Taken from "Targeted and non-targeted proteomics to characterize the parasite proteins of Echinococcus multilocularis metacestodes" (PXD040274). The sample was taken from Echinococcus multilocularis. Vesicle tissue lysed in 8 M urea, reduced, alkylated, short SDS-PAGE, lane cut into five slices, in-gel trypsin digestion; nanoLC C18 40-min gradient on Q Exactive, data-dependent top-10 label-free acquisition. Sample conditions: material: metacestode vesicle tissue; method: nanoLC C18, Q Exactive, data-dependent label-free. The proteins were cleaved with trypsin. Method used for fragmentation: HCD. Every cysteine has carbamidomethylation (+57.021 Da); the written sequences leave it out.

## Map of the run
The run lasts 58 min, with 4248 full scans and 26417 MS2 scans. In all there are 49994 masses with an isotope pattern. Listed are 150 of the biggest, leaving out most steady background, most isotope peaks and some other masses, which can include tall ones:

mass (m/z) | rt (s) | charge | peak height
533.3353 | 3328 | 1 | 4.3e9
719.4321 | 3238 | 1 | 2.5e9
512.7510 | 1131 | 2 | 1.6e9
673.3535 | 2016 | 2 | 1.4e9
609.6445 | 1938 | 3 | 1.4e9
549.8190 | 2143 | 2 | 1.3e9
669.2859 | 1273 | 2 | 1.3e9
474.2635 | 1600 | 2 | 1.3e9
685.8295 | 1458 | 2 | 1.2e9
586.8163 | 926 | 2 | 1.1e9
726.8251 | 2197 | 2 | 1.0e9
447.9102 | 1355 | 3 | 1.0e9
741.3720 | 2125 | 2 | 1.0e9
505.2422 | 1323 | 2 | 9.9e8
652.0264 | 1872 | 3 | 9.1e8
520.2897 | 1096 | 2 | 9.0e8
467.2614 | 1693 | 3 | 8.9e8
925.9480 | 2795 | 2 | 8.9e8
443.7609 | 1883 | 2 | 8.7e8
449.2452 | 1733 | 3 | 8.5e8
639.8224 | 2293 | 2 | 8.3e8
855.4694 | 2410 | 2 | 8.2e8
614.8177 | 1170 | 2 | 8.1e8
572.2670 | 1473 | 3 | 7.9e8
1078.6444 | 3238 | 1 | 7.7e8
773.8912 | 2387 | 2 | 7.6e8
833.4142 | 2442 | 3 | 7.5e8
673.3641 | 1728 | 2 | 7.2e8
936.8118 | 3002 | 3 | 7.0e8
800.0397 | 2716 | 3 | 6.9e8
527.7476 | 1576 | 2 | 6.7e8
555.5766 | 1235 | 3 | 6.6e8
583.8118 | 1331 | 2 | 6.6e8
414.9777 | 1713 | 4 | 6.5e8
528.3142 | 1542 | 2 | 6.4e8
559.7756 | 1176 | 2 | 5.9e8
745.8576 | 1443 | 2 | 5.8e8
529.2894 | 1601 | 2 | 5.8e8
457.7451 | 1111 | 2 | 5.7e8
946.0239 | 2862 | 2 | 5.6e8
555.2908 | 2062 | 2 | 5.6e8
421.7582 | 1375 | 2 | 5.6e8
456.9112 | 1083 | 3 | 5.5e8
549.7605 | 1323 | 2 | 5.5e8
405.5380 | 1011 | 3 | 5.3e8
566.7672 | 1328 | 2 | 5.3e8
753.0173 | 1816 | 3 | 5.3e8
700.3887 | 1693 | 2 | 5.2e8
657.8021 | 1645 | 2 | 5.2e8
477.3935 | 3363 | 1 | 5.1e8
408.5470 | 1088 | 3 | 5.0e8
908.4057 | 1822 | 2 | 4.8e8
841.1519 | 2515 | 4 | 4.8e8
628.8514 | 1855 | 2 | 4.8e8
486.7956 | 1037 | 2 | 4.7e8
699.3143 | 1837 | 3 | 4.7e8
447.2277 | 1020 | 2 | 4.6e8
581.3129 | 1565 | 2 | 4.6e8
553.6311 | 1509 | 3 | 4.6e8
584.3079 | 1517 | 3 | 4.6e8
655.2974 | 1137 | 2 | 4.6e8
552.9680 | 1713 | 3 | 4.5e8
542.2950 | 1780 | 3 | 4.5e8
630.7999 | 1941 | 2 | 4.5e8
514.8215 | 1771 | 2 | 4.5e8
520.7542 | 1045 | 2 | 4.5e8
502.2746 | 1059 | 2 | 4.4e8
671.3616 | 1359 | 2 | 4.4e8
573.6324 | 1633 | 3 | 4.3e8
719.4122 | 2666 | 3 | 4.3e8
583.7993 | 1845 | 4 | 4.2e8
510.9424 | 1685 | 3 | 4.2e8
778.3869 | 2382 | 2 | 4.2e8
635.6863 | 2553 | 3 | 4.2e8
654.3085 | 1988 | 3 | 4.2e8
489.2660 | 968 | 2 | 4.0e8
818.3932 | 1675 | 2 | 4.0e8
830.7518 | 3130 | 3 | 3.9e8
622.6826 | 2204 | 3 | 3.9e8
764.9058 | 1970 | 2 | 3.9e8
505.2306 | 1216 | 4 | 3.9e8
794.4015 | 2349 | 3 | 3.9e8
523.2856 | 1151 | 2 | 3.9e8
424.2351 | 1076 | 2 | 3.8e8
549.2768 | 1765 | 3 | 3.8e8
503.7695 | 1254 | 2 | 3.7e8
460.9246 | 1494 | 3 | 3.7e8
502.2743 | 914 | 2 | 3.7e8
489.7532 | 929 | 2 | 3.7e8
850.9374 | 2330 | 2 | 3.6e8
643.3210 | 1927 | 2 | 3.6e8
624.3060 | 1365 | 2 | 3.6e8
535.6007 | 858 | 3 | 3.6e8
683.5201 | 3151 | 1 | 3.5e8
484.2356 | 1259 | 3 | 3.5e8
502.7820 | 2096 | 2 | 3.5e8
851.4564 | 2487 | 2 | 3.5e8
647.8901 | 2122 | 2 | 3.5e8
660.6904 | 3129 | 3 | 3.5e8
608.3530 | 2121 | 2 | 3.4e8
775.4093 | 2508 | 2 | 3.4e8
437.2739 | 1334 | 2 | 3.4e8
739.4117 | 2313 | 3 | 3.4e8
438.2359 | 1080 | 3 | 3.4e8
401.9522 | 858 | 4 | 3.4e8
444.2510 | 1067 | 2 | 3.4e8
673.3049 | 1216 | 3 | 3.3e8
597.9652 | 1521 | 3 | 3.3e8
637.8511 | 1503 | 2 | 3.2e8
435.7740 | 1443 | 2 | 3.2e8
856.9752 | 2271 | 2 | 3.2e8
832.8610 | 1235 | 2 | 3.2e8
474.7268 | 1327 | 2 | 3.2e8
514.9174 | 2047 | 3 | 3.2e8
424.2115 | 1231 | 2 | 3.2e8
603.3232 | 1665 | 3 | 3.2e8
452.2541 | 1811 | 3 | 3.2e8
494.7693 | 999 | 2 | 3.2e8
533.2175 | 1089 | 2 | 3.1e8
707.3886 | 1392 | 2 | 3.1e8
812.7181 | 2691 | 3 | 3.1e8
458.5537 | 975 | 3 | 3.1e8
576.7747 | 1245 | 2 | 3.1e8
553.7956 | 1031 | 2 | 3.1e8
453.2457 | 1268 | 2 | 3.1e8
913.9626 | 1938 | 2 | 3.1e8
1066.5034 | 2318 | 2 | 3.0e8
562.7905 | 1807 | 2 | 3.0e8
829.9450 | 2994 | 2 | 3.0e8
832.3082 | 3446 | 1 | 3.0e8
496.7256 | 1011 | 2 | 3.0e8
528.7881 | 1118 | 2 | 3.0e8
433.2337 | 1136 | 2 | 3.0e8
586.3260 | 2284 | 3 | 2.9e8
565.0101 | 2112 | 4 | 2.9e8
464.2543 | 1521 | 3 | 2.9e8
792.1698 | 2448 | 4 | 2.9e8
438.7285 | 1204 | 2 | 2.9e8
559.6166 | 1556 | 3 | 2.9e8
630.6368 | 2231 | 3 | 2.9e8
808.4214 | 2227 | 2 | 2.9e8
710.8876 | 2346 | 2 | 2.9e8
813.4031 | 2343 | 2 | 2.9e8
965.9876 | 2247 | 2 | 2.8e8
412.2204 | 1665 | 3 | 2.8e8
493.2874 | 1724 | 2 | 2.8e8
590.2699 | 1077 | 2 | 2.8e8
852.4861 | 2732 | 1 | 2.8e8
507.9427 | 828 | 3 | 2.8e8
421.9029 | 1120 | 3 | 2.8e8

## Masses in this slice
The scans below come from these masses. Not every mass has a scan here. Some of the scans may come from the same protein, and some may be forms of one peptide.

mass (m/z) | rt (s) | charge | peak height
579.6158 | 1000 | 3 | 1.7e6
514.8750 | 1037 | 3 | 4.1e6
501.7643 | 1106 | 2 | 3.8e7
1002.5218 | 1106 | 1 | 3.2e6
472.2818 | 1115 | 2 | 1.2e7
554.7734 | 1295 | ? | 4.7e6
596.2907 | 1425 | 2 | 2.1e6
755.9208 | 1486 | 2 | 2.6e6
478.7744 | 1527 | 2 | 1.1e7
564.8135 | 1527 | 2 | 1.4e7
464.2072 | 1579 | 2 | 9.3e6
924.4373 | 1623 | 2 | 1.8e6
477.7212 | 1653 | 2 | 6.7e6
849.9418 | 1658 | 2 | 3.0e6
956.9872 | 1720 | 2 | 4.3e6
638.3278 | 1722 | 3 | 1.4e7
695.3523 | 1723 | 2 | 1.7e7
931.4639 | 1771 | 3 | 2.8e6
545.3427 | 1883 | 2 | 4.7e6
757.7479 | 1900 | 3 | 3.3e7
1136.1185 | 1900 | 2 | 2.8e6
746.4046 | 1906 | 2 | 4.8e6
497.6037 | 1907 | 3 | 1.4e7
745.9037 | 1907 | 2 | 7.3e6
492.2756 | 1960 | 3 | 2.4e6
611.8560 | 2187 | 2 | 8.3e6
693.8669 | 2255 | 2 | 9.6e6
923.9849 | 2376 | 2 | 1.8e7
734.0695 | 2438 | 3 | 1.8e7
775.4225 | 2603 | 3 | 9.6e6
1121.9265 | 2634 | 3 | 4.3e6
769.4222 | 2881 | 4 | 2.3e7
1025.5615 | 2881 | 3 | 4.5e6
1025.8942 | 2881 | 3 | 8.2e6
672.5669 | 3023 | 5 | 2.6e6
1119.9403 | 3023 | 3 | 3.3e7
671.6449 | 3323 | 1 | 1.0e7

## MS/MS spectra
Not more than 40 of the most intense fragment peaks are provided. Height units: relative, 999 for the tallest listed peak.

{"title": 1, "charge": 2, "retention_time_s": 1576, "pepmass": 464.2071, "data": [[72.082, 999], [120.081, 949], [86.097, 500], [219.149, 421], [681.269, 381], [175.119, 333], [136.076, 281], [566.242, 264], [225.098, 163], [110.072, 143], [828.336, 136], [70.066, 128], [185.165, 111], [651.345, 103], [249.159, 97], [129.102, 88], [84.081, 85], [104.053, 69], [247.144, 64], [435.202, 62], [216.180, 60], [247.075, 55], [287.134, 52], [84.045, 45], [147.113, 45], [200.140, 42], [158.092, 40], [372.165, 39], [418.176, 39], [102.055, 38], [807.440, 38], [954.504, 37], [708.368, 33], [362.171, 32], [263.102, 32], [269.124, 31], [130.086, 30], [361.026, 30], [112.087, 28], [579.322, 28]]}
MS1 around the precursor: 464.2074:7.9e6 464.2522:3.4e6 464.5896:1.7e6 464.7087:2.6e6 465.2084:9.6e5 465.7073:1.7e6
Labelled peaks: y1 at 175.119, y3 at 435.202, y4 at 566.242, y5 at 681.269, y6 at 828.336, b2 at 247.144, b3 at 362.171, y1-NH3 at 158.092, y2-NH3 at 287.134, y3-NH3 at 418.176, a2 at 219.149, internal DM at 247.075, internal FD at 263.102, imm. V at 72.082, imm. E-H2O at 84.045, imm. E at 102.055, imm. M at 104.053, imm. R-NH3 at 112.087, imm. F at 120.081
Best hit: VFDMMER (high, 99%)
From: RNA helicase (EmuJ_000150000, A0A087VZF6)
Further peaks fit a co-eluting peptide: LVSHFVEEFKR, charge 3, m/z 464.25; its peaks: y4 at 579.322, y5 at 708.368, y6 at 807.440, y7 at 954.504

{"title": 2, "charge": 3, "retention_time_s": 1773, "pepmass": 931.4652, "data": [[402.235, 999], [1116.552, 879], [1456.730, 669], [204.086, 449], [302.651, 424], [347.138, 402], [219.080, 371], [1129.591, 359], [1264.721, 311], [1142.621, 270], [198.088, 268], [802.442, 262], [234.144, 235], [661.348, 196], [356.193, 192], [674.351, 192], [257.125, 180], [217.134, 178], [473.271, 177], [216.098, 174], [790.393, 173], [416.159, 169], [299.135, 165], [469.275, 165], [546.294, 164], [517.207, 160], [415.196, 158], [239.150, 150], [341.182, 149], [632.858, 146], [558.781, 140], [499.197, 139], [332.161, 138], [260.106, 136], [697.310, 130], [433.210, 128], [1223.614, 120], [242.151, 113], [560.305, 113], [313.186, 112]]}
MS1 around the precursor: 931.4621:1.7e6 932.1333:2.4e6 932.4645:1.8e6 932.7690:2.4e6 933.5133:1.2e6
Labelled peaks: y2 at 234.144, y4 at 402.235, y5 at 473.271, y6 at 560.305, y7 at 661.348, y8 at 790.393, y11 at 1116.552, y11^2 at 558.781, y15 at 1456.730, y22^2 at 1129.591, y24^2 at 1223.614, b2 at 219.080, b3 at 347.138, b4-H2O at 416.159, b5-H2O at 517.207, internal QS-H2O at 198.088, internal QS at 216.098, internal LQ at 242.151, internal MQ at 260.106, internal KPS at 313.186, internal PFS at 332.161, internal PSGV at 341.182, internal STPF at 433.210, internal PFSTL at 546.294, internal PFSTLQ at 674.351
Best hit: SMQSTPFSTLQKPSGVPTQETSAPASK (fairly high, 90%)
From: Expressed conserved protein (EmuJ_000124000, A0A087VZ83)

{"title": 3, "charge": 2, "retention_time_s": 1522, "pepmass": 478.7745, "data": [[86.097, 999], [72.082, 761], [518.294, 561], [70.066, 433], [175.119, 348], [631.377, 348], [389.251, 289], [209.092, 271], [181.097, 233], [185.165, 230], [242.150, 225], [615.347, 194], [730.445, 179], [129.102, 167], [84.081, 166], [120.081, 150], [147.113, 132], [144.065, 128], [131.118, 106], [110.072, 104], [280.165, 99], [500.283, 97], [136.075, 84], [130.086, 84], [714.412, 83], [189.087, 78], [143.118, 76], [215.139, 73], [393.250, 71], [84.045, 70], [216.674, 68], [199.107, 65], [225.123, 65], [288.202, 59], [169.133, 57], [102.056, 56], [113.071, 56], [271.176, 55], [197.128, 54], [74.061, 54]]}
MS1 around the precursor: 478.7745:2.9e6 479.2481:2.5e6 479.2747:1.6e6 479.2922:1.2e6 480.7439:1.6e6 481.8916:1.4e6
Labelled peaks: y1 at 175.119, y2 at 288.202, y3 at 389.251, y4 at 518.294, y5 at 631.377, y6 at 730.445, y2-NH3 at 271.176, y4-H2O at 500.283, b2-H2O at 209.092, a1 at 102.056, a2 at 199.107, internal PV-CO at 169.133, internal PV at 197.128, internal TL at 215.139, imm. P at 70.066, imm. V at 72.082, imm. T at 74.061, imm. E-H2O at 84.045, imm. L/I at 86.097
Best hit: EPVIETLR (high, 99%)
From: GMP synthase (glutamine-hydrolyzing) (EmuJ_001198000, A0A068XUU5)

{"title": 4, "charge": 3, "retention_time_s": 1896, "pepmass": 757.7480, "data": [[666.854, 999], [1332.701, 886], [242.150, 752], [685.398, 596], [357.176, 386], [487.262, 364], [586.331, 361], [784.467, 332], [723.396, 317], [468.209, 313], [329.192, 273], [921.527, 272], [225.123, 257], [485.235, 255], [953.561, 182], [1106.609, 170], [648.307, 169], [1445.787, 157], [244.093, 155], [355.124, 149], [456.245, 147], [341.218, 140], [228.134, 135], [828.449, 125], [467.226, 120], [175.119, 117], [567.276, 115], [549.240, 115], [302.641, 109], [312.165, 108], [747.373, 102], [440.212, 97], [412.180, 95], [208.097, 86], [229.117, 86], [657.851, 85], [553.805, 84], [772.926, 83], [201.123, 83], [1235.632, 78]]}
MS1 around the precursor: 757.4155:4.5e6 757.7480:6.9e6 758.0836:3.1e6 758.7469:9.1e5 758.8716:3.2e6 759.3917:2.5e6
Labelled peaks: y1 at 175.119, y3 at 329.192, y5 at 487.262, y6 at 586.331, y7 at 685.398, y8 at 784.467, y9 at 921.527, y11 at 1106.609, y11^2 at 553.805, y13 at 1332.701, y13^2 at 666.854, y14 at 1445.787, y14^2 at 723.396, y15^2 at 772.926, b2 at 242.150, b4 at 485.235, y3-NH3 at 312.165, y13-H2O^2 at 657.851, y16-NH3^2 at 828.449, b2-NH3 at 225.123, b4-H2O at 467.226, b4-NH3 at 468.209, internal DL-CO at 201.123, internal QV at 228.134, internal DL at 229.117, internal QD at 244.093, internal LQV at 341.218, internal QDL at 357.176, internal PEGQ at 412.180, internal DLQV at 456.245, internal PEGQH at 549.240, internal PEGQHV at 648.307
Best hit: LQQDLQVLPEGQHVVVGTPGR isolated at M+1 (high, 99%)
From: RNA helicase (EmuJ_000150000, A0A087VZF6)

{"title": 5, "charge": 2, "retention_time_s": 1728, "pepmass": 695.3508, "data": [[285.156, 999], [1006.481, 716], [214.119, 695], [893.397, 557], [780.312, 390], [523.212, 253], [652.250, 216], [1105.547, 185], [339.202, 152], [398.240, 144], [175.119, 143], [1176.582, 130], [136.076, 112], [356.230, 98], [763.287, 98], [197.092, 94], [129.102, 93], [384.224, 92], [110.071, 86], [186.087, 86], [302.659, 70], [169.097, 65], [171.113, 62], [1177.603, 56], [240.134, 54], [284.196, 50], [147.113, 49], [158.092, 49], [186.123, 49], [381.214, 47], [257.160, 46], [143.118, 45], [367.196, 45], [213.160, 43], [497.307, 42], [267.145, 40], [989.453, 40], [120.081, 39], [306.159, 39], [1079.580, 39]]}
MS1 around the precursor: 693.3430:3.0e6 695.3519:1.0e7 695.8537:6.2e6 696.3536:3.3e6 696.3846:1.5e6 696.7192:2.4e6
Labelled peaks: y1 at 175.119, y2 at 306.159, y4 at 523.212, y5 at 652.250, y6 at 780.312, y7 at 893.397, y8 at 1006.481, y9 at 1105.547, y10 at 1176.582, b2 at 214.119, b3 at 285.156, b4 at 384.224, b5 at 497.307, y1-NH3 at 158.092, y6-NH3 at 763.287, y8-NH3 at 989.453, b2-NH3 at 197.092, b3-H2O at 267.145, b4-NH3 at 367.196, a2 at 186.123, a3 at 257.160, a4 at 356.230, internal AV-CO at 143.118, internal AV at 171.113, internal NA at 186.087, internal VL at 213.160, internal AVL at 284.196, internal NAVL at 398.240
Best hit: VNAVLLQEGCMR (high, 99%)
From: GMP synthase (glutamine-hydrolyzing) (EmuJ_001198000, A0A068XUU5)

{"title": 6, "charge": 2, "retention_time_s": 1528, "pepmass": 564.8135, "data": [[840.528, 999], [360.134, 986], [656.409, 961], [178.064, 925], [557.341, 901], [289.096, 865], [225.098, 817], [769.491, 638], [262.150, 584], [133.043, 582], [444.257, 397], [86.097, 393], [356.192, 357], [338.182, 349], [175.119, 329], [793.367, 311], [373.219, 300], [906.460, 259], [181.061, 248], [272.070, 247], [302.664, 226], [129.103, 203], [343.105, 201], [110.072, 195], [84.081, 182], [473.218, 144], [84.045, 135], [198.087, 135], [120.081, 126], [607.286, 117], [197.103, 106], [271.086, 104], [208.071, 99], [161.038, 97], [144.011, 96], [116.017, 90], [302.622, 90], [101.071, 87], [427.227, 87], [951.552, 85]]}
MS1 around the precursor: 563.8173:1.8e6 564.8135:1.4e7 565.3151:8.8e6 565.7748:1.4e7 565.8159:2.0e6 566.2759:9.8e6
Labelled peaks: y1 at 175.119, y3 at 373.219, y4 at 444.257, y5 at 557.341, y6 at 656.409, y7 at 769.491, y8 at 840.528, b2 at 289.096, b3 at 360.134, b4 at 473.218, y3-NH3 at 356.192, y4-NH3 at 427.227, b2-H2O at 271.086, b2-NH3 at 272.070, b3-NH3 at 343.105, a1 at 133.043, imm. Q-NH3 at 84.045, imm. L/I at 86.097, imm. Q at 101.071
Best hit: CQALVLAPTR (high, 99%)
From: RNA helicase (EmuJ_000150000, A0A087VZF6)

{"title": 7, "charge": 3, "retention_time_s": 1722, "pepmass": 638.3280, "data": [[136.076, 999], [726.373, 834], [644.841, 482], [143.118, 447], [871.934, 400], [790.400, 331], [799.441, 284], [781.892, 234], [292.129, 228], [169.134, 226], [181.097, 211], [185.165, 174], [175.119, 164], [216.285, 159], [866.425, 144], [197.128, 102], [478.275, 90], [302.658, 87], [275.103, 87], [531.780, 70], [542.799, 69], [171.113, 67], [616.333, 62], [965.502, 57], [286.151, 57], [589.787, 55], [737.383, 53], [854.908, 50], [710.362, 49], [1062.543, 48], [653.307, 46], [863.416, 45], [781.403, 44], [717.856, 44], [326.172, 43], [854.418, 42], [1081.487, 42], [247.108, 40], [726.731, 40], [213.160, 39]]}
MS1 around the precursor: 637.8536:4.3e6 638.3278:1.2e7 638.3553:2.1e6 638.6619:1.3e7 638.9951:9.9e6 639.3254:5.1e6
Labelled peaks: y1 at 175.119, y7 at 799.441, y8^2 at 478.275, y9^2 at 542.799, y10^2 at 616.333, y11^2 at 644.841, y12^2 at 726.373, y13^2 at 790.400, y14^2 at 871.934, b2 at 171.113, y2-NH3 at 286.151, y12-NH3^2 at 717.856, y13-H2O^2 at 781.403, y13-NH3^2 at 781.892, y14-NH3^2 at 863.416, a2 at 143.118, internal YQ at 292.129, imm. Y at 136.076
Best hit: GIYQYGFERPSAIQQR (high, 99%)
From: RNA helicase (EmuJ_000150000, A0A087VZF6)

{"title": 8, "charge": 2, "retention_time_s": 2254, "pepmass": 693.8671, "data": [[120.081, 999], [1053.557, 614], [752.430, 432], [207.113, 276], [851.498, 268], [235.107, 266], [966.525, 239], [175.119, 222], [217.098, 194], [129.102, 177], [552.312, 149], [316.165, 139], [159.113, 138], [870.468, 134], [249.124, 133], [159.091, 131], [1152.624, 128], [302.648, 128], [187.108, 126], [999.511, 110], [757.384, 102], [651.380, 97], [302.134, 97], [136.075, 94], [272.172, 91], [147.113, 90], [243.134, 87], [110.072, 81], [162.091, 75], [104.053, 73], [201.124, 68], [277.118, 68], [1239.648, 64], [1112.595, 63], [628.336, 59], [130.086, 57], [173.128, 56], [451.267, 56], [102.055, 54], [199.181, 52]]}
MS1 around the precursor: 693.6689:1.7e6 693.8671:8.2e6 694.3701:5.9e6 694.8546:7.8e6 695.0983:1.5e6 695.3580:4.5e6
Labelled peaks: y1 at 175.119, y3 at 451.267, y4 at 552.312, y5 at 651.380, y6 at 752.430, y7 at 851.498, y8 at 966.525, y9 at 1053.557, y10 at 1152.624, y11 at 1239.648, b2 at 235.107, b2-H2O at 217.098, b3-H2O at 316.165, a2 at 207.113, internal SV-CO at 159.113, internal VT-CO at 173.128, internal SV at 187.108, internal VT at 201.124, internal VSD at 302.134, imm. F at 120.081, imm. Y at 136.075
Best hit: FSVSDVTVTYLR (high, 99%)
From: GMP synthase (glutamine-hydrolyzing) (EmuJ_001198000, A0A068XUU5)
Further peaks fit a co-eluting peptide: EFLELENELPR, charge 2, m/z 694.86; its peaks: y2 at 272.172, b2 at 277.118, y6 at 757.384, y7 at 870.468, y8 at 999.511, y9 at 1112.595

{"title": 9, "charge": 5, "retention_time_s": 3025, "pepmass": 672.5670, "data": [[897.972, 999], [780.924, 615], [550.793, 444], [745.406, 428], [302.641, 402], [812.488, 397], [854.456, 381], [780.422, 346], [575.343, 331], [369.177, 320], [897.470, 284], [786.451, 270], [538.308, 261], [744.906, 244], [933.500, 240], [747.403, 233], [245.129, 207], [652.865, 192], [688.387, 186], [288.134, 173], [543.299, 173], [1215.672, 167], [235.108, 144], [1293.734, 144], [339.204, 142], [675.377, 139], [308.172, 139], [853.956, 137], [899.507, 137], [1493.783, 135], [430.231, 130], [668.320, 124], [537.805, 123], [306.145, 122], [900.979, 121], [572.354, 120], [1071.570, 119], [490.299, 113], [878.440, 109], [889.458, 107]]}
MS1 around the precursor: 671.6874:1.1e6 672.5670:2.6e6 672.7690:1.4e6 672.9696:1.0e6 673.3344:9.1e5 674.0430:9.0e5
Labelled peaks: y7 at 812.488, y12 at 1293.734, y20^2 at 1071.570, b11 at 1215.672, b13 at 1493.783
Best hit: SVVLRPFITSDFMTGLPAMPGVDLPLQVVEK isolated at M+2 (low, 60%)
From: GMP synthase (glutamine-hydrolyzing) (EmuJ_001198000, A0A068XUU5), if the peptide is right

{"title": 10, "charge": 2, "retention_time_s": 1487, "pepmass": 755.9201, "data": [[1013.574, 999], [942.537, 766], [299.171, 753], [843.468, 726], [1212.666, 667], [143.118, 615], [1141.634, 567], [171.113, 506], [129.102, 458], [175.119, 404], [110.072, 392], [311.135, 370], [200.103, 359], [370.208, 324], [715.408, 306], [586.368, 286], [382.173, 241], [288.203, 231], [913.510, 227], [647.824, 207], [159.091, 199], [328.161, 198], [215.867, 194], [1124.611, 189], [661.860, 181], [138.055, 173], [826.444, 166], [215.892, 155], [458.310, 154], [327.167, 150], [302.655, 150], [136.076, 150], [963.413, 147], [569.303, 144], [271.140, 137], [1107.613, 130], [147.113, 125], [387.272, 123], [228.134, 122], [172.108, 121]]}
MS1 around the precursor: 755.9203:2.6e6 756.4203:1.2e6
Labelled peaks: y1 at 175.119, y2 at 288.203, y3 at 387.272, y4 at 458.310, y5 at 586.368, y6 at 715.408, y7 at 843.468, y8 at 942.537, y9 at 1013.574, y10 at 1141.634, y11 at 1212.666, b2 at 171.113, b3 at 299.171, b4 at 370.208, b6 at 569.303, y7-NH3 at 826.444, y10-NH3 at 1124.611, y12-H2O^2 at 661.860, a2 at 143.118, internal QA-CO at 172.108, internal QA at 200.103, internal VQ at 228.134, internal AQA at 271.140, internal QAQ at 328.161
Best hit: AVQAQAVQEQAVLR (high, 99%)
From: Gamma taxilin (EmuJ_001150300, A0A068YNW0)

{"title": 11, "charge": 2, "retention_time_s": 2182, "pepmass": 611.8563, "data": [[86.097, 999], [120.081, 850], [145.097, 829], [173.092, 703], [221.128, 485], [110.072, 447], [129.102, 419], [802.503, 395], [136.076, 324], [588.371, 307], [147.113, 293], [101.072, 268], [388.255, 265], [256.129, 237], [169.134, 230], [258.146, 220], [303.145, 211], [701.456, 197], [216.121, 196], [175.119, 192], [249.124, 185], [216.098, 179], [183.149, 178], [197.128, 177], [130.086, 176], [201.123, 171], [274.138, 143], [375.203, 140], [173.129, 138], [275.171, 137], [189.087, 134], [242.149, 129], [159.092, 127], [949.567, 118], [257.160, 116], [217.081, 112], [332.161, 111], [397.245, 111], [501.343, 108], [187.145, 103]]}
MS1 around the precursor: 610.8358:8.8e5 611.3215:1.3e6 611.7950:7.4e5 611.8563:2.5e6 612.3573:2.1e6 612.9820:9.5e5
Labelled peaks: y1 at 147.113, y2 at 275.171, y3 at 388.255, y4 at 501.343, y5 at 588.371, y6 at 701.456, y7 at 802.503, y8 at 949.567, b2 at 173.092, b3 at 274.138, y1-H2O at 129.102, y1-NH3 at 130.086, y2-H2O at 257.160, y2-NH3 at 258.146, b3-H2O at 256.129, a2 at 145.097, internal IS-CO at 173.129, internal IS at 201.123, internal TF-CO at 221.128, internal LQ at 242.149, internal TF at 249.124, imm. L/I at 86.097, imm. Q at 101.072, imm. F at 120.081
Best hit: TATFTISILQK (high, 99%)
From: RNA helicase (EmuJ_000150000, A0A087VZF6)

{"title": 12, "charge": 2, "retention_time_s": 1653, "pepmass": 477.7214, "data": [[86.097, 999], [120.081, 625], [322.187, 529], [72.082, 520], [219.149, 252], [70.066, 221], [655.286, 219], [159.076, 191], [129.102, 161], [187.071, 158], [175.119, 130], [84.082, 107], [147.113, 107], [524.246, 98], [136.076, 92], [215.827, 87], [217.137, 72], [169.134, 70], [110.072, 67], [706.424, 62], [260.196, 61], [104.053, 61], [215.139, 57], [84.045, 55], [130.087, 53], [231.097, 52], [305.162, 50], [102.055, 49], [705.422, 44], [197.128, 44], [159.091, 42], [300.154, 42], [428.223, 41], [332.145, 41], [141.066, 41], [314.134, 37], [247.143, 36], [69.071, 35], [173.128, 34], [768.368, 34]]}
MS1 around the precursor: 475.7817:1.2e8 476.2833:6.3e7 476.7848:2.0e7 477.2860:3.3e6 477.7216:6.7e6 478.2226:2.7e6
Labelled peaks: y1 at 175.119, y2 at 322.187, y4 at 524.246, y5 at 655.286, y6 at 768.368, b2 at 187.071, b3 at 300.154, y2-NH3 at 305.162, a2 at 159.076, imm. L/I at 86.097, imm. M at 104.053, imm. F at 120.081
Best hit: DAIMSDFR (high, 99%)
From: RNA helicase (EmuJ_000150000, A0A087VZF6)

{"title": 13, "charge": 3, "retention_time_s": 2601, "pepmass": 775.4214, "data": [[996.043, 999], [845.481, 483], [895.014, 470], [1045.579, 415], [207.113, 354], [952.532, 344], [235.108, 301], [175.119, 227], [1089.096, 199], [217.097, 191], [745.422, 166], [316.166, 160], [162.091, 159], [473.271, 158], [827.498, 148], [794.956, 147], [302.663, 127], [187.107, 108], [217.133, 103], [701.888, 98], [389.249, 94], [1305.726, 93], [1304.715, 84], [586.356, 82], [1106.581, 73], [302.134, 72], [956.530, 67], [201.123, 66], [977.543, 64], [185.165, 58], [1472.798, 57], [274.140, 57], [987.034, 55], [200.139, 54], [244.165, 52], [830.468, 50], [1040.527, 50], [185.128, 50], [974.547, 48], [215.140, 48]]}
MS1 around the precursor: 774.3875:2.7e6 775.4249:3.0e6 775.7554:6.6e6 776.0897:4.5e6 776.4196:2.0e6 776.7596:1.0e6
Labelled peaks: y1 at 175.119, y3 at 389.249, y7 at 827.498, y12^2 at 745.422, y13^2 at 794.956, y14^2 at 845.481, y15^2 at 895.014, y16^2 at 952.532, y17^2 at 996.043, y18^2 at 1045.579, y19^2 at 1089.096, b2 at 235.108, y12-NH3 at 1472.798, y17-H2O^2 at 987.034, b2-H2O at 217.097, b3-H2O at 316.166, a2 at 207.113, internal SV at 187.107, internal VT at 201.123, internal TL at 215.140, internal SVS at 274.140, internal VSD at 302.134
Best hit: FSVSDVTVTYLREPVIETLR (high, 99%)
From: GMP synthase (glutamine-hydrolyzing) (EmuJ_001198000, A0A068XUU5)

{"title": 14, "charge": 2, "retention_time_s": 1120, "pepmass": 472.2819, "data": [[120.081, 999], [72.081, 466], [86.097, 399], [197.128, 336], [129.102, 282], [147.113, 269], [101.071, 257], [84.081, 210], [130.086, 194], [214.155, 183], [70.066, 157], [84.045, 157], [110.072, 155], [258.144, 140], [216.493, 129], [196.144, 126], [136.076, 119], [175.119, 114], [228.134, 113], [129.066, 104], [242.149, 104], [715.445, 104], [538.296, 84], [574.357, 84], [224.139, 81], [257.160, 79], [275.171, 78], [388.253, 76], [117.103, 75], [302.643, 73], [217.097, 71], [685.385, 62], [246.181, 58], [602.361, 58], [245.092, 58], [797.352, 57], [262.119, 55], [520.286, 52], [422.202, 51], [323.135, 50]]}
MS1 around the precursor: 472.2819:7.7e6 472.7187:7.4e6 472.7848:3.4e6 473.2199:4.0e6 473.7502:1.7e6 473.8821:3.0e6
Labelled peaks: y1 at 147.113, y2 at 275.171, y3 at 388.253, y5 at 574.357, b2 at 242.149, y1-H2O at 129.102, y1-NH3 at 130.086, y2-H2O at 257.160, y2-NH3 at 258.144, y6-NH3 at 685.385, b2-H2O at 224.139, b5-H2O at 538.296, a1 at 101.071, a2 at 214.155, imm. V at 72.081, imm. Q-NH3 at 84.045, imm. K-NH3 at 84.081, imm. L/I at 86.097
Best hit: QIQSVIQK (high, 99%)
From: RNA helicase (EmuJ_000150000, A0A087VZF6)

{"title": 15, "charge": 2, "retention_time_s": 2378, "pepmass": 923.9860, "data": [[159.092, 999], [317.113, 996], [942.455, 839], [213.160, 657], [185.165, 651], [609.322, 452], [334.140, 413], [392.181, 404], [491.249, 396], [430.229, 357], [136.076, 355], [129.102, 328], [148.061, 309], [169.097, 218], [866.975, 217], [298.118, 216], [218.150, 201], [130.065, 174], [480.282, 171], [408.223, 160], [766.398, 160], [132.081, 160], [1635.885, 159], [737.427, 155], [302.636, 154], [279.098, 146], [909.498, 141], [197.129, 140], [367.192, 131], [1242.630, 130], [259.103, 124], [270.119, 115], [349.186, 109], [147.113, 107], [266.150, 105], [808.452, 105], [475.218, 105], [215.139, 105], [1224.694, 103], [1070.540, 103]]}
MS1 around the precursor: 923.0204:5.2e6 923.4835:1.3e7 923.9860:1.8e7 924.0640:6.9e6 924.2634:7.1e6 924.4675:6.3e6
Labelled peaks: y1 at 148.061, y2 at 334.140, y8 at 942.455, y11 at 1242.630, b2 at 213.160, b4 at 491.249, a2 at 185.165, internal PA at 169.097, internal IT-H2O at 197.129, internal IT at 215.139, internal PPA at 266.150, internal YD at 279.098, internal LYD at 392.181, internal PPATI at 480.282, internal PPATIE at 609.322, imm. Y at 136.076, imm. W at 159.092
Best hit: VLYDITAKPPATIEWE isolated at M+1 (fairly high, 90%)
From: GMP synthase (glutamine-hydrolyzing) (EmuJ_001198000, A0A068XUU5)

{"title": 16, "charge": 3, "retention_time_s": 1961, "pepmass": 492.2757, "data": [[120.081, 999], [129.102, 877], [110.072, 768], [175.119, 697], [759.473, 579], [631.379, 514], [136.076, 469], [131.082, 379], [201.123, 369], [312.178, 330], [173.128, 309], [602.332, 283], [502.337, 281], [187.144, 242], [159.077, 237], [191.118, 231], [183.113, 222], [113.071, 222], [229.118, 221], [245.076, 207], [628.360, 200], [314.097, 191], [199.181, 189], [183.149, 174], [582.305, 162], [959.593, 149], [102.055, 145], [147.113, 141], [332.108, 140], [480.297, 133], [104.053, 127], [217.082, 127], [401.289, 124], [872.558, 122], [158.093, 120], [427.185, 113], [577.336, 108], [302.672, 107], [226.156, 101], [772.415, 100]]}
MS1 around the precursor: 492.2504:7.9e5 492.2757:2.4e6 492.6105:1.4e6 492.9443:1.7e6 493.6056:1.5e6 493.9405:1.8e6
Labelled peaks: y1 at 175.119, y3 at 401.289, y4 at 502.337, y5 at 631.379, y6 at 759.473, y7 at 872.558, y8 at 959.593, y8^2 at 480.297, y10^2 at 602.332, b2 at 159.077, y1-NH3 at 158.093, a2 at 131.082, internal DES-H2O at 314.097, internal DES at 332.108, imm. E at 102.055
Best hit: GTIDESIKETILR (high, 99%)
From: Protein YIPF (EmuJ_001067000, A0A068YL51)

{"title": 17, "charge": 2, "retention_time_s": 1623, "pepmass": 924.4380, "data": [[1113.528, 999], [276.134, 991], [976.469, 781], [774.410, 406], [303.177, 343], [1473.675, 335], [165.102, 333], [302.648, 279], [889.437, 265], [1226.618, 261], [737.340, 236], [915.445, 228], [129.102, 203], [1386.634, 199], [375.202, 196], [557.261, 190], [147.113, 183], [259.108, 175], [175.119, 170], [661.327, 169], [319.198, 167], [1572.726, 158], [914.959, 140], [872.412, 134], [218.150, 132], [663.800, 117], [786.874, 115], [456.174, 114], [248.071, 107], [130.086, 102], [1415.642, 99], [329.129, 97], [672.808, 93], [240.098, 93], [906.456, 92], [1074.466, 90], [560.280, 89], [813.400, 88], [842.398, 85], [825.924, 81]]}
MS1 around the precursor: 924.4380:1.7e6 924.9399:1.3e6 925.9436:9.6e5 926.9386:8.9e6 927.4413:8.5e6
Labelled peaks: y1 at 175.119, y2 at 303.177, y4 at 560.280, y5 at 661.327, y6 at 774.410, y7 at 889.437, y8 at 976.469, y9 at 1113.528, y10 at 1226.618, y11 at 1386.634, y12 at 1473.675, y12^2 at 737.340, y13^2 at 786.874, b2 at 276.134, b3 at 375.202, b7 at 872.412, b9 at 1074.466, y14-NH3^2 at 842.398, b2-NH3 at 259.108, internal SC at 248.071
Best hit: FQVSCIHSDLTQEQR (high, 99%)
From: RNA helicase (EmuJ_000150000, A0A087VZF6)

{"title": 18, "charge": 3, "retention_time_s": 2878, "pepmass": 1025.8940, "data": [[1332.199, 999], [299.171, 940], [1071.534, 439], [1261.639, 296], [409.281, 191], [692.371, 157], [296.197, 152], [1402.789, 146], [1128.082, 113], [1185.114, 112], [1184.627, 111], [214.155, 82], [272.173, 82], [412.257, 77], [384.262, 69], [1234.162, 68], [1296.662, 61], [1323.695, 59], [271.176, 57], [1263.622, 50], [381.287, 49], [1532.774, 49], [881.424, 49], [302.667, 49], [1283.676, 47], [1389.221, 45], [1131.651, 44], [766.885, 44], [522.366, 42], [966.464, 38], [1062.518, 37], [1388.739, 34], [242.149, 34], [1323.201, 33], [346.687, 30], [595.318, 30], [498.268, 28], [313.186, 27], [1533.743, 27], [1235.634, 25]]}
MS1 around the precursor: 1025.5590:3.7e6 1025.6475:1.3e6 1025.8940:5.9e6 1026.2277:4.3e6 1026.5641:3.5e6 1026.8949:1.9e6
Labelled peaks: y12 at 1261.639, y14 at 1532.774, y14^2 at 766.885, y17^2 at 966.464, y19^2 at 1071.534, y20^2 at 1128.082, y21^2 at 1184.627, y22^2 at 1234.162, y23^2 at 1283.676, y24^2 at 1332.199, y25^2 at 1388.739, b3 at 299.171, b4 at 412.257, y3-NH3 at 384.262, y19-H2O^2 at 1062.518, y24-H2O^2 at 1323.201, y24-NH3^2 at 1323.695, a3 at 271.176, internal QI-CO at 214.155, internal QI at 242.149, internal PVV at 296.197, internal AQI at 313.186, internal IPVV at 409.281, internal PVVLI at 522.366
Best hit: VAQIPVVLIPIHFDRDPANMMAASSILR isolated at M+1 (fairly high, 90%)
From: GMP synthase (glutamine-hydrolyzing) (EmuJ_001198000, A0A068XUU5)

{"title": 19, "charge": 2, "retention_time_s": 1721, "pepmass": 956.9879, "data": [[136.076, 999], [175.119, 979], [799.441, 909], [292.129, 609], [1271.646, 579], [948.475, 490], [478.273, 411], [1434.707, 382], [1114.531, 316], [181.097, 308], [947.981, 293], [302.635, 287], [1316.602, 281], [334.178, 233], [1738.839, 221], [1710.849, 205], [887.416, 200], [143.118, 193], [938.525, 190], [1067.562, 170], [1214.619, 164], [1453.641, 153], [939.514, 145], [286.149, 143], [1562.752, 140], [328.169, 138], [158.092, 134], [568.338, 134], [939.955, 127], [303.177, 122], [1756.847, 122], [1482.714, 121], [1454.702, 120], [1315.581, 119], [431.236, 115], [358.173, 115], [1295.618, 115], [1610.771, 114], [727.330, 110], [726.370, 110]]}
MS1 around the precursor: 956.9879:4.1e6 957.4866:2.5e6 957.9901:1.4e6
The same neutral mass as scan 7, in a different charge state and at about the same time. Recurring here: that scan's y1, y7, y8^2 and y12^2.
Labelled peaks: y1 at 175.119, y2 at 303.177, y3 at 431.236, y7 at 799.441, y8^2 at 478.273, y12^2 at 726.370, b3 at 334.178, b9 at 1114.531, b15 at 1738.839, y1-NH3 at 158.092, y2-NH3 at 286.149, y8-NH3 at 938.525, y9-NH3 at 1067.562, y10-NH3 at 1214.619, y11-NH3 at 1271.646, y12-NH3 at 1434.707, y13-NH3 at 1562.752, a2 at 143.118, a15 at 1710.849, parent-H2O^2 at 947.981, parent-NH3^2 at 948.475, internal YQ at 292.129, imm. Y at 136.076
Best hit: GIYQYGFERPSAIQQR (fairly high, 90%)
From: RNA helicase (EmuJ_000150000, A0A087VZF6)

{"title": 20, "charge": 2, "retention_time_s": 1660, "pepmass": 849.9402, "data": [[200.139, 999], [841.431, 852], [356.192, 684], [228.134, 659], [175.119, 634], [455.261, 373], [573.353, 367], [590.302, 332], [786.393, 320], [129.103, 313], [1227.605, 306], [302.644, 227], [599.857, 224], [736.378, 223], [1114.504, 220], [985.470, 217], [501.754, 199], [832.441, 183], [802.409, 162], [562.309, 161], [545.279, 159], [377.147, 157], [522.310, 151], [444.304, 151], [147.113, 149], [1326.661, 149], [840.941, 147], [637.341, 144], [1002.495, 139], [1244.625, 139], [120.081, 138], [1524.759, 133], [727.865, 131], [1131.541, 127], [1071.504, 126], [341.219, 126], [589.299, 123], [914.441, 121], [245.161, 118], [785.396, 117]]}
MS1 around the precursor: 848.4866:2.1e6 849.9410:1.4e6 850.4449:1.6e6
Labelled peaks: y1 at 175.119, y3 at 444.304, y4 at 573.353, y6 at 802.409, y8 at 1002.495, y8^2 at 501.754, y9 at 1131.541, y10 at 1244.625, y12^2 at 736.378, b2 at 228.134, b3 at 356.192, b4 at 455.261, b13 at 1524.759, y6-NH3 at 785.396, y7-NH3 at 914.441, y8-NH3 at 985.470, y9-NH3 at 1114.504, y10-NH3 at 1227.605, y11-NH3 at 1326.661, y12-NH3^2 at 727.865, a2 at 200.139, parent-H2O^2 at 840.941, parent-NH3^2 at 841.431, internal IQV at 341.219
Best hit: NIQVLEAENDELRR (high, 99%)
From: Expressed conserved protein (EmuJ_000124000, A0A087VZ83)

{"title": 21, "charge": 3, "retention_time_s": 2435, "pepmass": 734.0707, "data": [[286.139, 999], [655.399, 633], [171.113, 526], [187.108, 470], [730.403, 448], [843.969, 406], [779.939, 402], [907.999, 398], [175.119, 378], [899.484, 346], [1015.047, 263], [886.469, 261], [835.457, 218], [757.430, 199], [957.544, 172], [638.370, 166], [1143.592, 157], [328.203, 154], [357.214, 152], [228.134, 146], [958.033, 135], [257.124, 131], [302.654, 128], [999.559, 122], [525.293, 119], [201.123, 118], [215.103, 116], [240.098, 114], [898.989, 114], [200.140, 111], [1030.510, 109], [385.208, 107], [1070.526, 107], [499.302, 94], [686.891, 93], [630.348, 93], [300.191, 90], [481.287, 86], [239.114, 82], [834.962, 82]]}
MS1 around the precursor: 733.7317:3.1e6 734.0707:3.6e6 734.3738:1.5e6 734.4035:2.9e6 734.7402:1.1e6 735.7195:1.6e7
Labelled peaks: y1 at 175.119, y5 at 655.399, y5^2 at 328.203, y10^2 at 630.348, y11^2 at 686.891, y12^2 at 730.403, y13^2 at 779.939, y14^2 at 843.969, y15^2 at 907.999, y17^2 at 1015.047, b2 at 171.113, b3 at 286.139, b4 at 385.208, y4-NH3 at 525.293, y5-NH3 at 638.370, y8-NH3 at 1030.510, y9-NH3 at 1143.592, y14-H2O^2 at 834.962, y14-NH3^2 at 835.457, y15-H2O^2 at 898.989, y15-NH3^2 at 899.484, a4 at 357.214, internal VS at 187.108, internal VQ-CO at 200.140, internal SL at 201.123, internal DV at 215.103, internal VQ at 228.134, internal QQ at 257.124, internal VSL at 300.191, internal LPNR at 481.287
Best hit: GIDVQQVSLVLNYDLPNRR isolated at M+1 (high, 99%)
From: RNA helicase (EmuJ_000150000, A0A087VZF6)

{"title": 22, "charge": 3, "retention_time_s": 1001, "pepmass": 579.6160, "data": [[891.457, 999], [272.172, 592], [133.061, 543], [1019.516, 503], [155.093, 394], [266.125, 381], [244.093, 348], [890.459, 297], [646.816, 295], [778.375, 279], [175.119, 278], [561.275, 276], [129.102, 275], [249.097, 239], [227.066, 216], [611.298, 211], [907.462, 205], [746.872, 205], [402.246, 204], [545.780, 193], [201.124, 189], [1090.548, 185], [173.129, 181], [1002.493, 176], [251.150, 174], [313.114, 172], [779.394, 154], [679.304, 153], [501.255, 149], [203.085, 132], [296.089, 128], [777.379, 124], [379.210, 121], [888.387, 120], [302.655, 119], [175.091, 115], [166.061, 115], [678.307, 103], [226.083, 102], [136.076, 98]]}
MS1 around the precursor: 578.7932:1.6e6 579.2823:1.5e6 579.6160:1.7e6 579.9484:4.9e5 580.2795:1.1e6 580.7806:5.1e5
Labelled peaks: y7 at 891.457, y8 at 1019.516, y9 at 1090.548, y9^2 at 545.780, y10^2 at 611.298, y11^2 at 646.816, y13^2 at 746.872, b2 at 244.093, y1-H2O at 129.102, y8-NH3 at 1002.493, y8-H2O^2 at 501.255, b2-H2O at 226.083, b2-NH3 at 227.066, b3-H2O at 313.114
Best hit: DQSLAMAQSEDEKRK isolated at M+1 (fairly high, 90%)
From: Gamma taxilin (EmuJ_001150300, A0A068YNW0)

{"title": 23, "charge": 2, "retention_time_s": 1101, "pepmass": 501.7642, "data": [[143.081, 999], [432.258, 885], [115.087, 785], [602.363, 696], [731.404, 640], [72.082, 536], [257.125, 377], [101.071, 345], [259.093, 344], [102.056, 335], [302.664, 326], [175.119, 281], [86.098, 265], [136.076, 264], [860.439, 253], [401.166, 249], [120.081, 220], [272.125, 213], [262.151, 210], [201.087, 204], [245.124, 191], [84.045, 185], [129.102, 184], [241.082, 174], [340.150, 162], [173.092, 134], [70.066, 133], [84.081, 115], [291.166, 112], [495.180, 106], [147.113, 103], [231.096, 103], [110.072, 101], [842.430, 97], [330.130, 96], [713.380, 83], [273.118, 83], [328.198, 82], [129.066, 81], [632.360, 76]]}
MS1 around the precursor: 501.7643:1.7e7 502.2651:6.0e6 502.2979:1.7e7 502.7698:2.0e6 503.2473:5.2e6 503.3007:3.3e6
Labelled peaks: y1 at 175.119, y2 at 262.151, y4 at 432.258, y6 at 602.363, y7 at 731.404, b2 at 143.081, b3 at 272.125, b4 at 401.166, y2-NH3 at 245.124, y8-H2O at 842.430, a2 at 115.087, internal AG-CO at 101.071, internal AG at 129.066, internal AE-CO at 173.092, internal AE at 201.087, internal EE-CO at 231.096, internal EE-H2O at 241.082, internal EE at 259.093, internal AEE at 330.130, imm. V at 72.082, imm. E-H2O at 84.045, imm. L/I at 86.098, imm. E at 102.056
Best hit: AAEEVAGISR (high, 99%)
From: GMP synthase (glutamine-hydrolyzing) (EmuJ_001198000, A0A068XUU5)

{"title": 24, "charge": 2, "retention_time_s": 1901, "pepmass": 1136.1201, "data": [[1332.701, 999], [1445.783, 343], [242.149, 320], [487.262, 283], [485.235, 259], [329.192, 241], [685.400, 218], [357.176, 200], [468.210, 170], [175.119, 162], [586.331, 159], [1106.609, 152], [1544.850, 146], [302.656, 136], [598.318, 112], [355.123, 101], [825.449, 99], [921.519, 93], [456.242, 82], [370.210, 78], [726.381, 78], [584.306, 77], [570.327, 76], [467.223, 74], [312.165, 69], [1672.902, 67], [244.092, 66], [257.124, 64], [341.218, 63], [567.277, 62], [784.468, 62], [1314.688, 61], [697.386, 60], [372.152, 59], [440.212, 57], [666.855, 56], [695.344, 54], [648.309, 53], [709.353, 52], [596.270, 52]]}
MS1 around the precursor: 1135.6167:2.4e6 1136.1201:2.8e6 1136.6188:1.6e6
Labelled peaks: y1 at 175.119, y3 at 329.192, y5 at 487.262, y6 at 586.331, y7 at 685.400, y8 at 784.468, y9 at 921.519, y11 at 1106.609, y13 at 1332.701, y13^2 at 666.855, y14 at 1445.783, y15 at 1544.850, y16 at 1672.902, b2 at 242.149, b3 at 370.210, b4 at 485.235, b5 at 598.318, b6 at 726.381, b7 at 825.449, y3-NH3 at 312.165, y13-H2O at 1314.688, b4-H2O at 467.223, b4-NH3 at 468.210, b6-NH3 at 709.353, a5 at 570.327, internal QD at 244.092, internal QQ at 257.124, internal LQV at 341.218, internal QDL at 357.176, internal QQD at 372.152, internal DLQV at 456.242, internal PEGQHV at 648.309
Best hit: LQQDLQVLPEGQHVVVGTPGR isolated at M+1 (high, 99%)
From: RNA helicase (EmuJ_000150000, A0A087VZF6)

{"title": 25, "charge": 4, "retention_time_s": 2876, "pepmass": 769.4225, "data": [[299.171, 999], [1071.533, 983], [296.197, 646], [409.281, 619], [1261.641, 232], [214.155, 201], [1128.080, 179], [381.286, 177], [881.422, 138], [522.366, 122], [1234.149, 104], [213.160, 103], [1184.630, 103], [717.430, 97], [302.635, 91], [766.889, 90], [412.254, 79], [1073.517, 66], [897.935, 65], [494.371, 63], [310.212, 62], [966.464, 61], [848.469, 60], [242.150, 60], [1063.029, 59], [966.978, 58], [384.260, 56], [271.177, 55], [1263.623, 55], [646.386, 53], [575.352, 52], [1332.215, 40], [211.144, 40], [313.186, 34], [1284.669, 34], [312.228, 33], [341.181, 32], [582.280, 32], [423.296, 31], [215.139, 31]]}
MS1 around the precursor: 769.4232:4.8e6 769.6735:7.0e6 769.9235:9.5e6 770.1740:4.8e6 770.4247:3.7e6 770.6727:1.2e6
Labelled peaks: y5 at 575.352, y6 at 646.386, y7 at 717.430, y8 at 848.469, y12 at 1261.641, y14^2 at 766.889, y16^2 at 897.935, y17^2 at 966.464, y19^2 at 1071.533, y20^2 at 1128.080, y21^2 at 1184.630, y22^2 at 1234.149, y24^2 at 1332.215, b3 at 299.171, b4 at 412.254, y3-NH3 at 384.260, y19-NH3^2 at 1063.029, a3 at 271.177, internal IP at 211.144, internal VL at 213.160, internal QI-CO at 214.155, internal QI at 242.150, internal PVV at 296.197, internal IPV at 310.212, internal VVL at 312.228, internal AQI at 313.186, internal IPVV at 409.281, internal VLIP at 423.296, internal PVVLI at 522.366
Best hit: VAQIPVVLIPIHFDRDPANMMAASSILR (high, 99%)
From: GMP synthase (glutamine-hydrolyzing) (EmuJ_001198000, A0A068XUU5)

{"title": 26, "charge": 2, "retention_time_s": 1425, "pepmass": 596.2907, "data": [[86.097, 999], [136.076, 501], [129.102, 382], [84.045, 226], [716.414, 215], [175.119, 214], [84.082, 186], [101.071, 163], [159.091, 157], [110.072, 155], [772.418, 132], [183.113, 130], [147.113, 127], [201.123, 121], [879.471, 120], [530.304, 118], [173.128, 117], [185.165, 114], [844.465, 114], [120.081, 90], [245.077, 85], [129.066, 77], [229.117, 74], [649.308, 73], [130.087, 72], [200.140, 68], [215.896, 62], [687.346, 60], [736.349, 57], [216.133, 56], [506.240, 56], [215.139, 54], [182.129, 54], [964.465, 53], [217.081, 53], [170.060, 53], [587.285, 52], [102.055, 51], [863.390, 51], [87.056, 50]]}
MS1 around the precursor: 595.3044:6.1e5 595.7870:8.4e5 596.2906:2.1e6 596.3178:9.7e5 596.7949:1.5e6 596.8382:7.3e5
Labelled peaks: y1 at 175.119, y5 at 649.308, y8 at 964.465, a1 at 101.071, a2 at 200.140, parent-H2O^2 at 587.285, imm. Q-NH3 at 84.045, imm. L/I at 86.097, imm. N at 87.056
Best hit: QVDSLSNLCR (fairly high, 90%)
From: Gamma taxilin (EmuJ_001150300, A0A068YNW0)

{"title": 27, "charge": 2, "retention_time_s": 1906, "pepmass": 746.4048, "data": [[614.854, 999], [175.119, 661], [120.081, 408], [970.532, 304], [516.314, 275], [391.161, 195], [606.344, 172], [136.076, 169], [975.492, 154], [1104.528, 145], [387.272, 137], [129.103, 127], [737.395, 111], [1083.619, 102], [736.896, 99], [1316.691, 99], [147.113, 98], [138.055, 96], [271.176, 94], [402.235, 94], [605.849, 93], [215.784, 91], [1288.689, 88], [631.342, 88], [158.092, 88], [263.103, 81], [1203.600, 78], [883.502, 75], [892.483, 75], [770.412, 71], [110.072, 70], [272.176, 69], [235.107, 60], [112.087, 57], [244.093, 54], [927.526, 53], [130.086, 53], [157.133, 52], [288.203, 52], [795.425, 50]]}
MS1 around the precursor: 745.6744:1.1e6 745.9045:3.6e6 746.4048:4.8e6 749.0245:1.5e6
Labelled peaks: y1 at 175.119, y2 at 288.203, y3 at 387.272, y4 at 516.314, y5 at 631.342, y10^2 at 614.854, b2 at 263.103, b3 at 391.161, b8 at 975.492, b9 at 1104.528, b10 at 1203.600, b11 at 1316.691, y1-NH3 at 158.092, y2-NH3 at 271.176, y6-NH3 at 770.412, y7-NH3 at 883.502, y8-NH3 at 970.532, y9-NH3 at 1083.619, y10-H2O^2 at 605.849, y10-NH3^2 at 606.344, a2 at 235.107, a11 at 1288.689, parent-H2O^2 at 736.896, parent-NH3^2 at 737.395, internal DQ at 244.093, imm. R-NH3 at 112.087, imm. F at 120.081
Best hit: FDQLSLRDEVLR isolated at M+1 (high, 99%)
From: RNA helicase (EmuJ_000150000, A0A087VZF6)

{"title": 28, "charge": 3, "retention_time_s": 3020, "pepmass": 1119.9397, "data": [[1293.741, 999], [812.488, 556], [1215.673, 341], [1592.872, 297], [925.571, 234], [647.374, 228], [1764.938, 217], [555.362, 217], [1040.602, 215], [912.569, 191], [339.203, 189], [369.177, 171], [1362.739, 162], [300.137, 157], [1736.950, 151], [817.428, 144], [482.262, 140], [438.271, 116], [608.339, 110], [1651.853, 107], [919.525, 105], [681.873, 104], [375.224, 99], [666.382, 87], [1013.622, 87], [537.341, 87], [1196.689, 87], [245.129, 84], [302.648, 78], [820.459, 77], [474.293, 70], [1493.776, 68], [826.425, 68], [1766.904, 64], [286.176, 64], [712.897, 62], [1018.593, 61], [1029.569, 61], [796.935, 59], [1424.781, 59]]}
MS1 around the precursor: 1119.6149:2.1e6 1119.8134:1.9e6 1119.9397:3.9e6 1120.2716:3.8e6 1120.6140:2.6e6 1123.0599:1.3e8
Labelled peaks: y3 at 375.224, y4 at 474.293, y7 at 812.488, y8 at 925.571, y9 at 1040.602, y11 at 1196.689, y12 at 1293.741, y12^2 at 647.374, y13 at 1424.781, y13^2 at 712.897, y15 at 1592.872, y15^2 at 796.935, b3 at 286.176, b5 at 555.362, b8 at 912.569, b9 at 1013.622, b11 at 1215.673, b11^2 at 608.339, b12 at 1362.739, b12^2 at 681.873, b13 at 1493.776, b15 at 1651.853, b15^2 at 826.425, b16 at 1764.938, b15-H2O^2 at 817.428, a16 at 1736.950, internal PF at 245.129, internal PAM at 300.137, internal PLQ at 339.203, internal PGVD at 369.177, internal PLQV at 438.271, internal PGVDL at 482.262, internal PLQVV at 537.341, internal PLQVVE at 666.382
Best hit: SVVLRPFITSDFMTGLPAMPGVDLPLQVVEK isolated at M+1 (high, 99%)
From: GMP synthase (glutamine-hydrolyzing) (EmuJ_001198000, A0A068XUU5)

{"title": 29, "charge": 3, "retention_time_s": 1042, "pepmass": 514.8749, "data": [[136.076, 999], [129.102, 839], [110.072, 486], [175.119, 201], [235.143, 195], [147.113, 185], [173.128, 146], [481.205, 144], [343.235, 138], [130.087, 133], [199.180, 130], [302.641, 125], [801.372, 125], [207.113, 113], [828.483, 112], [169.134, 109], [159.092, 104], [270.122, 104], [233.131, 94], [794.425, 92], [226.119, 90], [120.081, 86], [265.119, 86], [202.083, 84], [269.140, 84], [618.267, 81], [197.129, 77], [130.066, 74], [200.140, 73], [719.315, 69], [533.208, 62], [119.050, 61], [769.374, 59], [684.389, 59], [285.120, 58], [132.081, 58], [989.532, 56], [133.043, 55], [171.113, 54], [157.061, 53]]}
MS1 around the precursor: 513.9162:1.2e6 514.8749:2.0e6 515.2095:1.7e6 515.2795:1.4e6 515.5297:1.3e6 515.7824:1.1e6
Labelled peaks: y1 at 147.113, y4 at 481.205, y5 at 618.267, y6 at 719.315, y9^2 at 533.208, y1-H2O at 129.102, y1-NH3 at 130.087, imm. H at 110.072, imm. C(cam) at 133.043, imm. Y at 136.076, imm. W at 159.092
Best hit: QWYGECTHSCSK (fairly high, 90%)
From: Expressed conserved protein (EmuJ_000124000, A0A087VZ83)

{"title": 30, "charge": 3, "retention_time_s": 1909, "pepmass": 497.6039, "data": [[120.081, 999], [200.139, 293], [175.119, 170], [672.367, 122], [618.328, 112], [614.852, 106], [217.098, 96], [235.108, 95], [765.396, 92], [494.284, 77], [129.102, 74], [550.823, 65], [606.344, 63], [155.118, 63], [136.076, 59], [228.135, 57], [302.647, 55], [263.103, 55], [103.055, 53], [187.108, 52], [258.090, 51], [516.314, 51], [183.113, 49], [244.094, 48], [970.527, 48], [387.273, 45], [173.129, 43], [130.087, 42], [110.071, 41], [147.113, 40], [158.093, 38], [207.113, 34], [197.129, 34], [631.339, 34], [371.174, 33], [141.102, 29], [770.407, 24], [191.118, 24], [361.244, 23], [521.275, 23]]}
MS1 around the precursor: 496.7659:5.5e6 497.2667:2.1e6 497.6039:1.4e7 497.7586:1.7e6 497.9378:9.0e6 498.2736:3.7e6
Labelled peaks: y1 at 175.119, y3 at 387.273, y4 at 516.314, y5 at 631.339, y8^2 at 494.284, y9^2 at 550.823, y10^2 at 614.852, y11^2 at 672.367, b2 at 263.103, y1-NH3 at 158.093, y6-NH3 at 770.407, y8-NH3 at 970.527, y10-NH3^2 at 606.344, a2 at 235.108, internal DQ at 244.094, imm. F at 120.081
Best hit: FDQLSLRDEVLR (high, 99%)
From: RNA helicase (EmuJ_000150000, A0A087VZF6)
Further peaks fit a co-eluting peptide: NIFPCLTK, charge 2, m/z 496.77; its peaks: y1 at 147.113, b2 at 228.135, y3 at 361.244, y4 at 521.275, y5 at 618.328, y6 at 765.396

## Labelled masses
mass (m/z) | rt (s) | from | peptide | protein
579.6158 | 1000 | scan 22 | DQSLAMAQSEDEKRK isolated at M+1 | Gamma taxilin (A0A068YNW0)
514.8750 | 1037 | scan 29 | QWYGECTHSCSK | Expressed conserved protein (A0A087VZ83)
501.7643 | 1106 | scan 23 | AAEEVAGISR | GMP synthase (glutamine-hydrolyzing) (A0A068XUU5)
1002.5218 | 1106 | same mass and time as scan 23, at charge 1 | AAEEVAGISR | GMP synthase (glutamine-hydrolyzing) (A0A068XUU5)
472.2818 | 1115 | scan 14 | QIQSVIQK | RNA helicase (A0A087VZF6)
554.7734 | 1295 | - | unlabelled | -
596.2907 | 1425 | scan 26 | QVDSLSNLCR | Gamma taxilin (A0A068YNW0)
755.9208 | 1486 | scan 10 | AVQAQAVQEQAVLR | Gamma taxilin (A0A068YNW0)
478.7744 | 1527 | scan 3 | EPVIETLR | GMP synthase (glutamine-hydrolyzing) (A0A068XUU5)
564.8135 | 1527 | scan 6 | CQALVLAPTR | RNA helicase (A0A087VZF6)
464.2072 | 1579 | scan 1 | VFDMMER | RNA helicase (A0A087VZF6)
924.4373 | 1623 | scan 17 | FQVSCIHSDLTQEQR | RNA helicase (A0A087VZF6)
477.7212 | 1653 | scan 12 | DAIMSDFR | RNA helicase (A0A087VZF6)
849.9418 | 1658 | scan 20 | NIQVLEAENDELRR | Expressed conserved protein (A0A087VZ83)
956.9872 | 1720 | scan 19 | GIYQYGFERPSAIQQR | RNA helicase (A0A087VZF6)
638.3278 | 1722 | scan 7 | GIYQYGFERPSAIQQR | RNA helicase (A0A087VZF6)
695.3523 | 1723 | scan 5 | VNAVLLQEGCMR | GMP synthase (glutamine-hydrolyzing) (A0A068XUU5)
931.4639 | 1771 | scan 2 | SMQSTPFSTLQKPSGVPTQETSAPASK | Expressed conserved protein (A0A087VZ83)
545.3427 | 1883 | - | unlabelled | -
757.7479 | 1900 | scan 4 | LQQDLQVLPEGQHVVVGTPGR isolated at M+1 | RNA helicase (A0A087VZF6)
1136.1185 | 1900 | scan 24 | LQQDLQVLPEGQHVVVGTPGR isolated at M+1 | RNA helicase (A0A087VZF6)
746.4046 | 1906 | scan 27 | FDQLSLRDEVLR isolated at M+1 | RNA helicase (A0A087VZF6)
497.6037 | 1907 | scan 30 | FDQLSLRDEVLR | RNA helicase (A0A087VZF6)
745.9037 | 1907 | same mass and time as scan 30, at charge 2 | FDQLSLRDEVLR | RNA helicase (A0A087VZF6)
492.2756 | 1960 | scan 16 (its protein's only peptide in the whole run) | GTIDESIKETILR | Protein YIPF (A0A068YL51) (rests on one peptide)
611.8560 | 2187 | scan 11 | TATFTISILQK | RNA helicase (A0A087VZF6)
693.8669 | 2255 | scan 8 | FSVSDVTVTYLR | GMP synthase (glutamine-hydrolyzing) (A0A068XUU5)
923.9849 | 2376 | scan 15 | VLYDITAKPPATIEWE isolated at M+1 | GMP synthase (glutamine-hydrolyzing) (A0A068XUU5)
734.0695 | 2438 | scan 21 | GIDVQQVSLVLNYDLPNRR isolated at M+1 | RNA helicase (A0A087VZF6)
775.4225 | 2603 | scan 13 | FSVSDVTVTYLREPVIETLR | GMP synthase (glutamine-hydrolyzing) (A0A068XUU5)
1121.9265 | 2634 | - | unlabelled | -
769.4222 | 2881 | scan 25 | VAQIPVVLIPIHFDRDPANMMAASSILR | GMP synthase (glutamine-hydrolyzing) (A0A068XUU5)
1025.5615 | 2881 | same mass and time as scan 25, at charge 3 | VAQIPVVLIPIHFDRDPANMMAASSILR | GMP synthase (glutamine-hydrolyzing) (A0A068XUU5)
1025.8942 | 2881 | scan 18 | VAQIPVVLIPIHFDRDPANMMAASSILR isolated at M+1 | GMP synthase (glutamine-hydrolyzing) (A0A068XUU5)
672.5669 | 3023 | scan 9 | SVVLRPFITSDFMTGLPAMPGVDLPLQVVEK isolated at M+2 (uncertain) | GMP synthase (glutamine-hydrolyzing) (A0A068XUU5), if the peptide is right
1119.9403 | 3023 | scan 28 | SVVLRPFITSDFMTGLPAMPGVDLPLQVVEK isolated at M+1 | GMP synthase (glutamine-hydrolyzing) (A0A068XUU5)
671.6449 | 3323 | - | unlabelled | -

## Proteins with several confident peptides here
- Scans 1, 4, 6, 7, 11, 12, 14, 17, 19, 21, 24, 27 and 30: 10 peptides of RNA helicase (EmuJ_000150000, A0A087VZF6). These scans cover residues 36-63, 85-95, 103-112, 117-124, 142-169, 298-320 and 336-354 of its 407 residues.
- Scans 2, 20 and 29: 3 peptides of Expressed conserved protein (EmuJ_000124000, A0A087VZ83). These scans cover residues 97-110, 120-131 and 201-227 of its 229 residues.
- Scans 3, 5, 8, 13, 15, 18, 23, 25 and 28: 8 peptides of GMP synthase (glutamine-hydrolyzing) (EmuJ_001198000, A0A068XUU5). These scans cover residues 600-619, 625-636, 638-696 and 700-725 of its 725 residues. Scan 9 may belong here too.
- Scans 10, 22 and 26: 3 peptides of Gamma taxilin (EmuJ_001150300, A0A068YNW0). These scans cover residues 125-139, 209-222 and 331-340 of its 379 residues.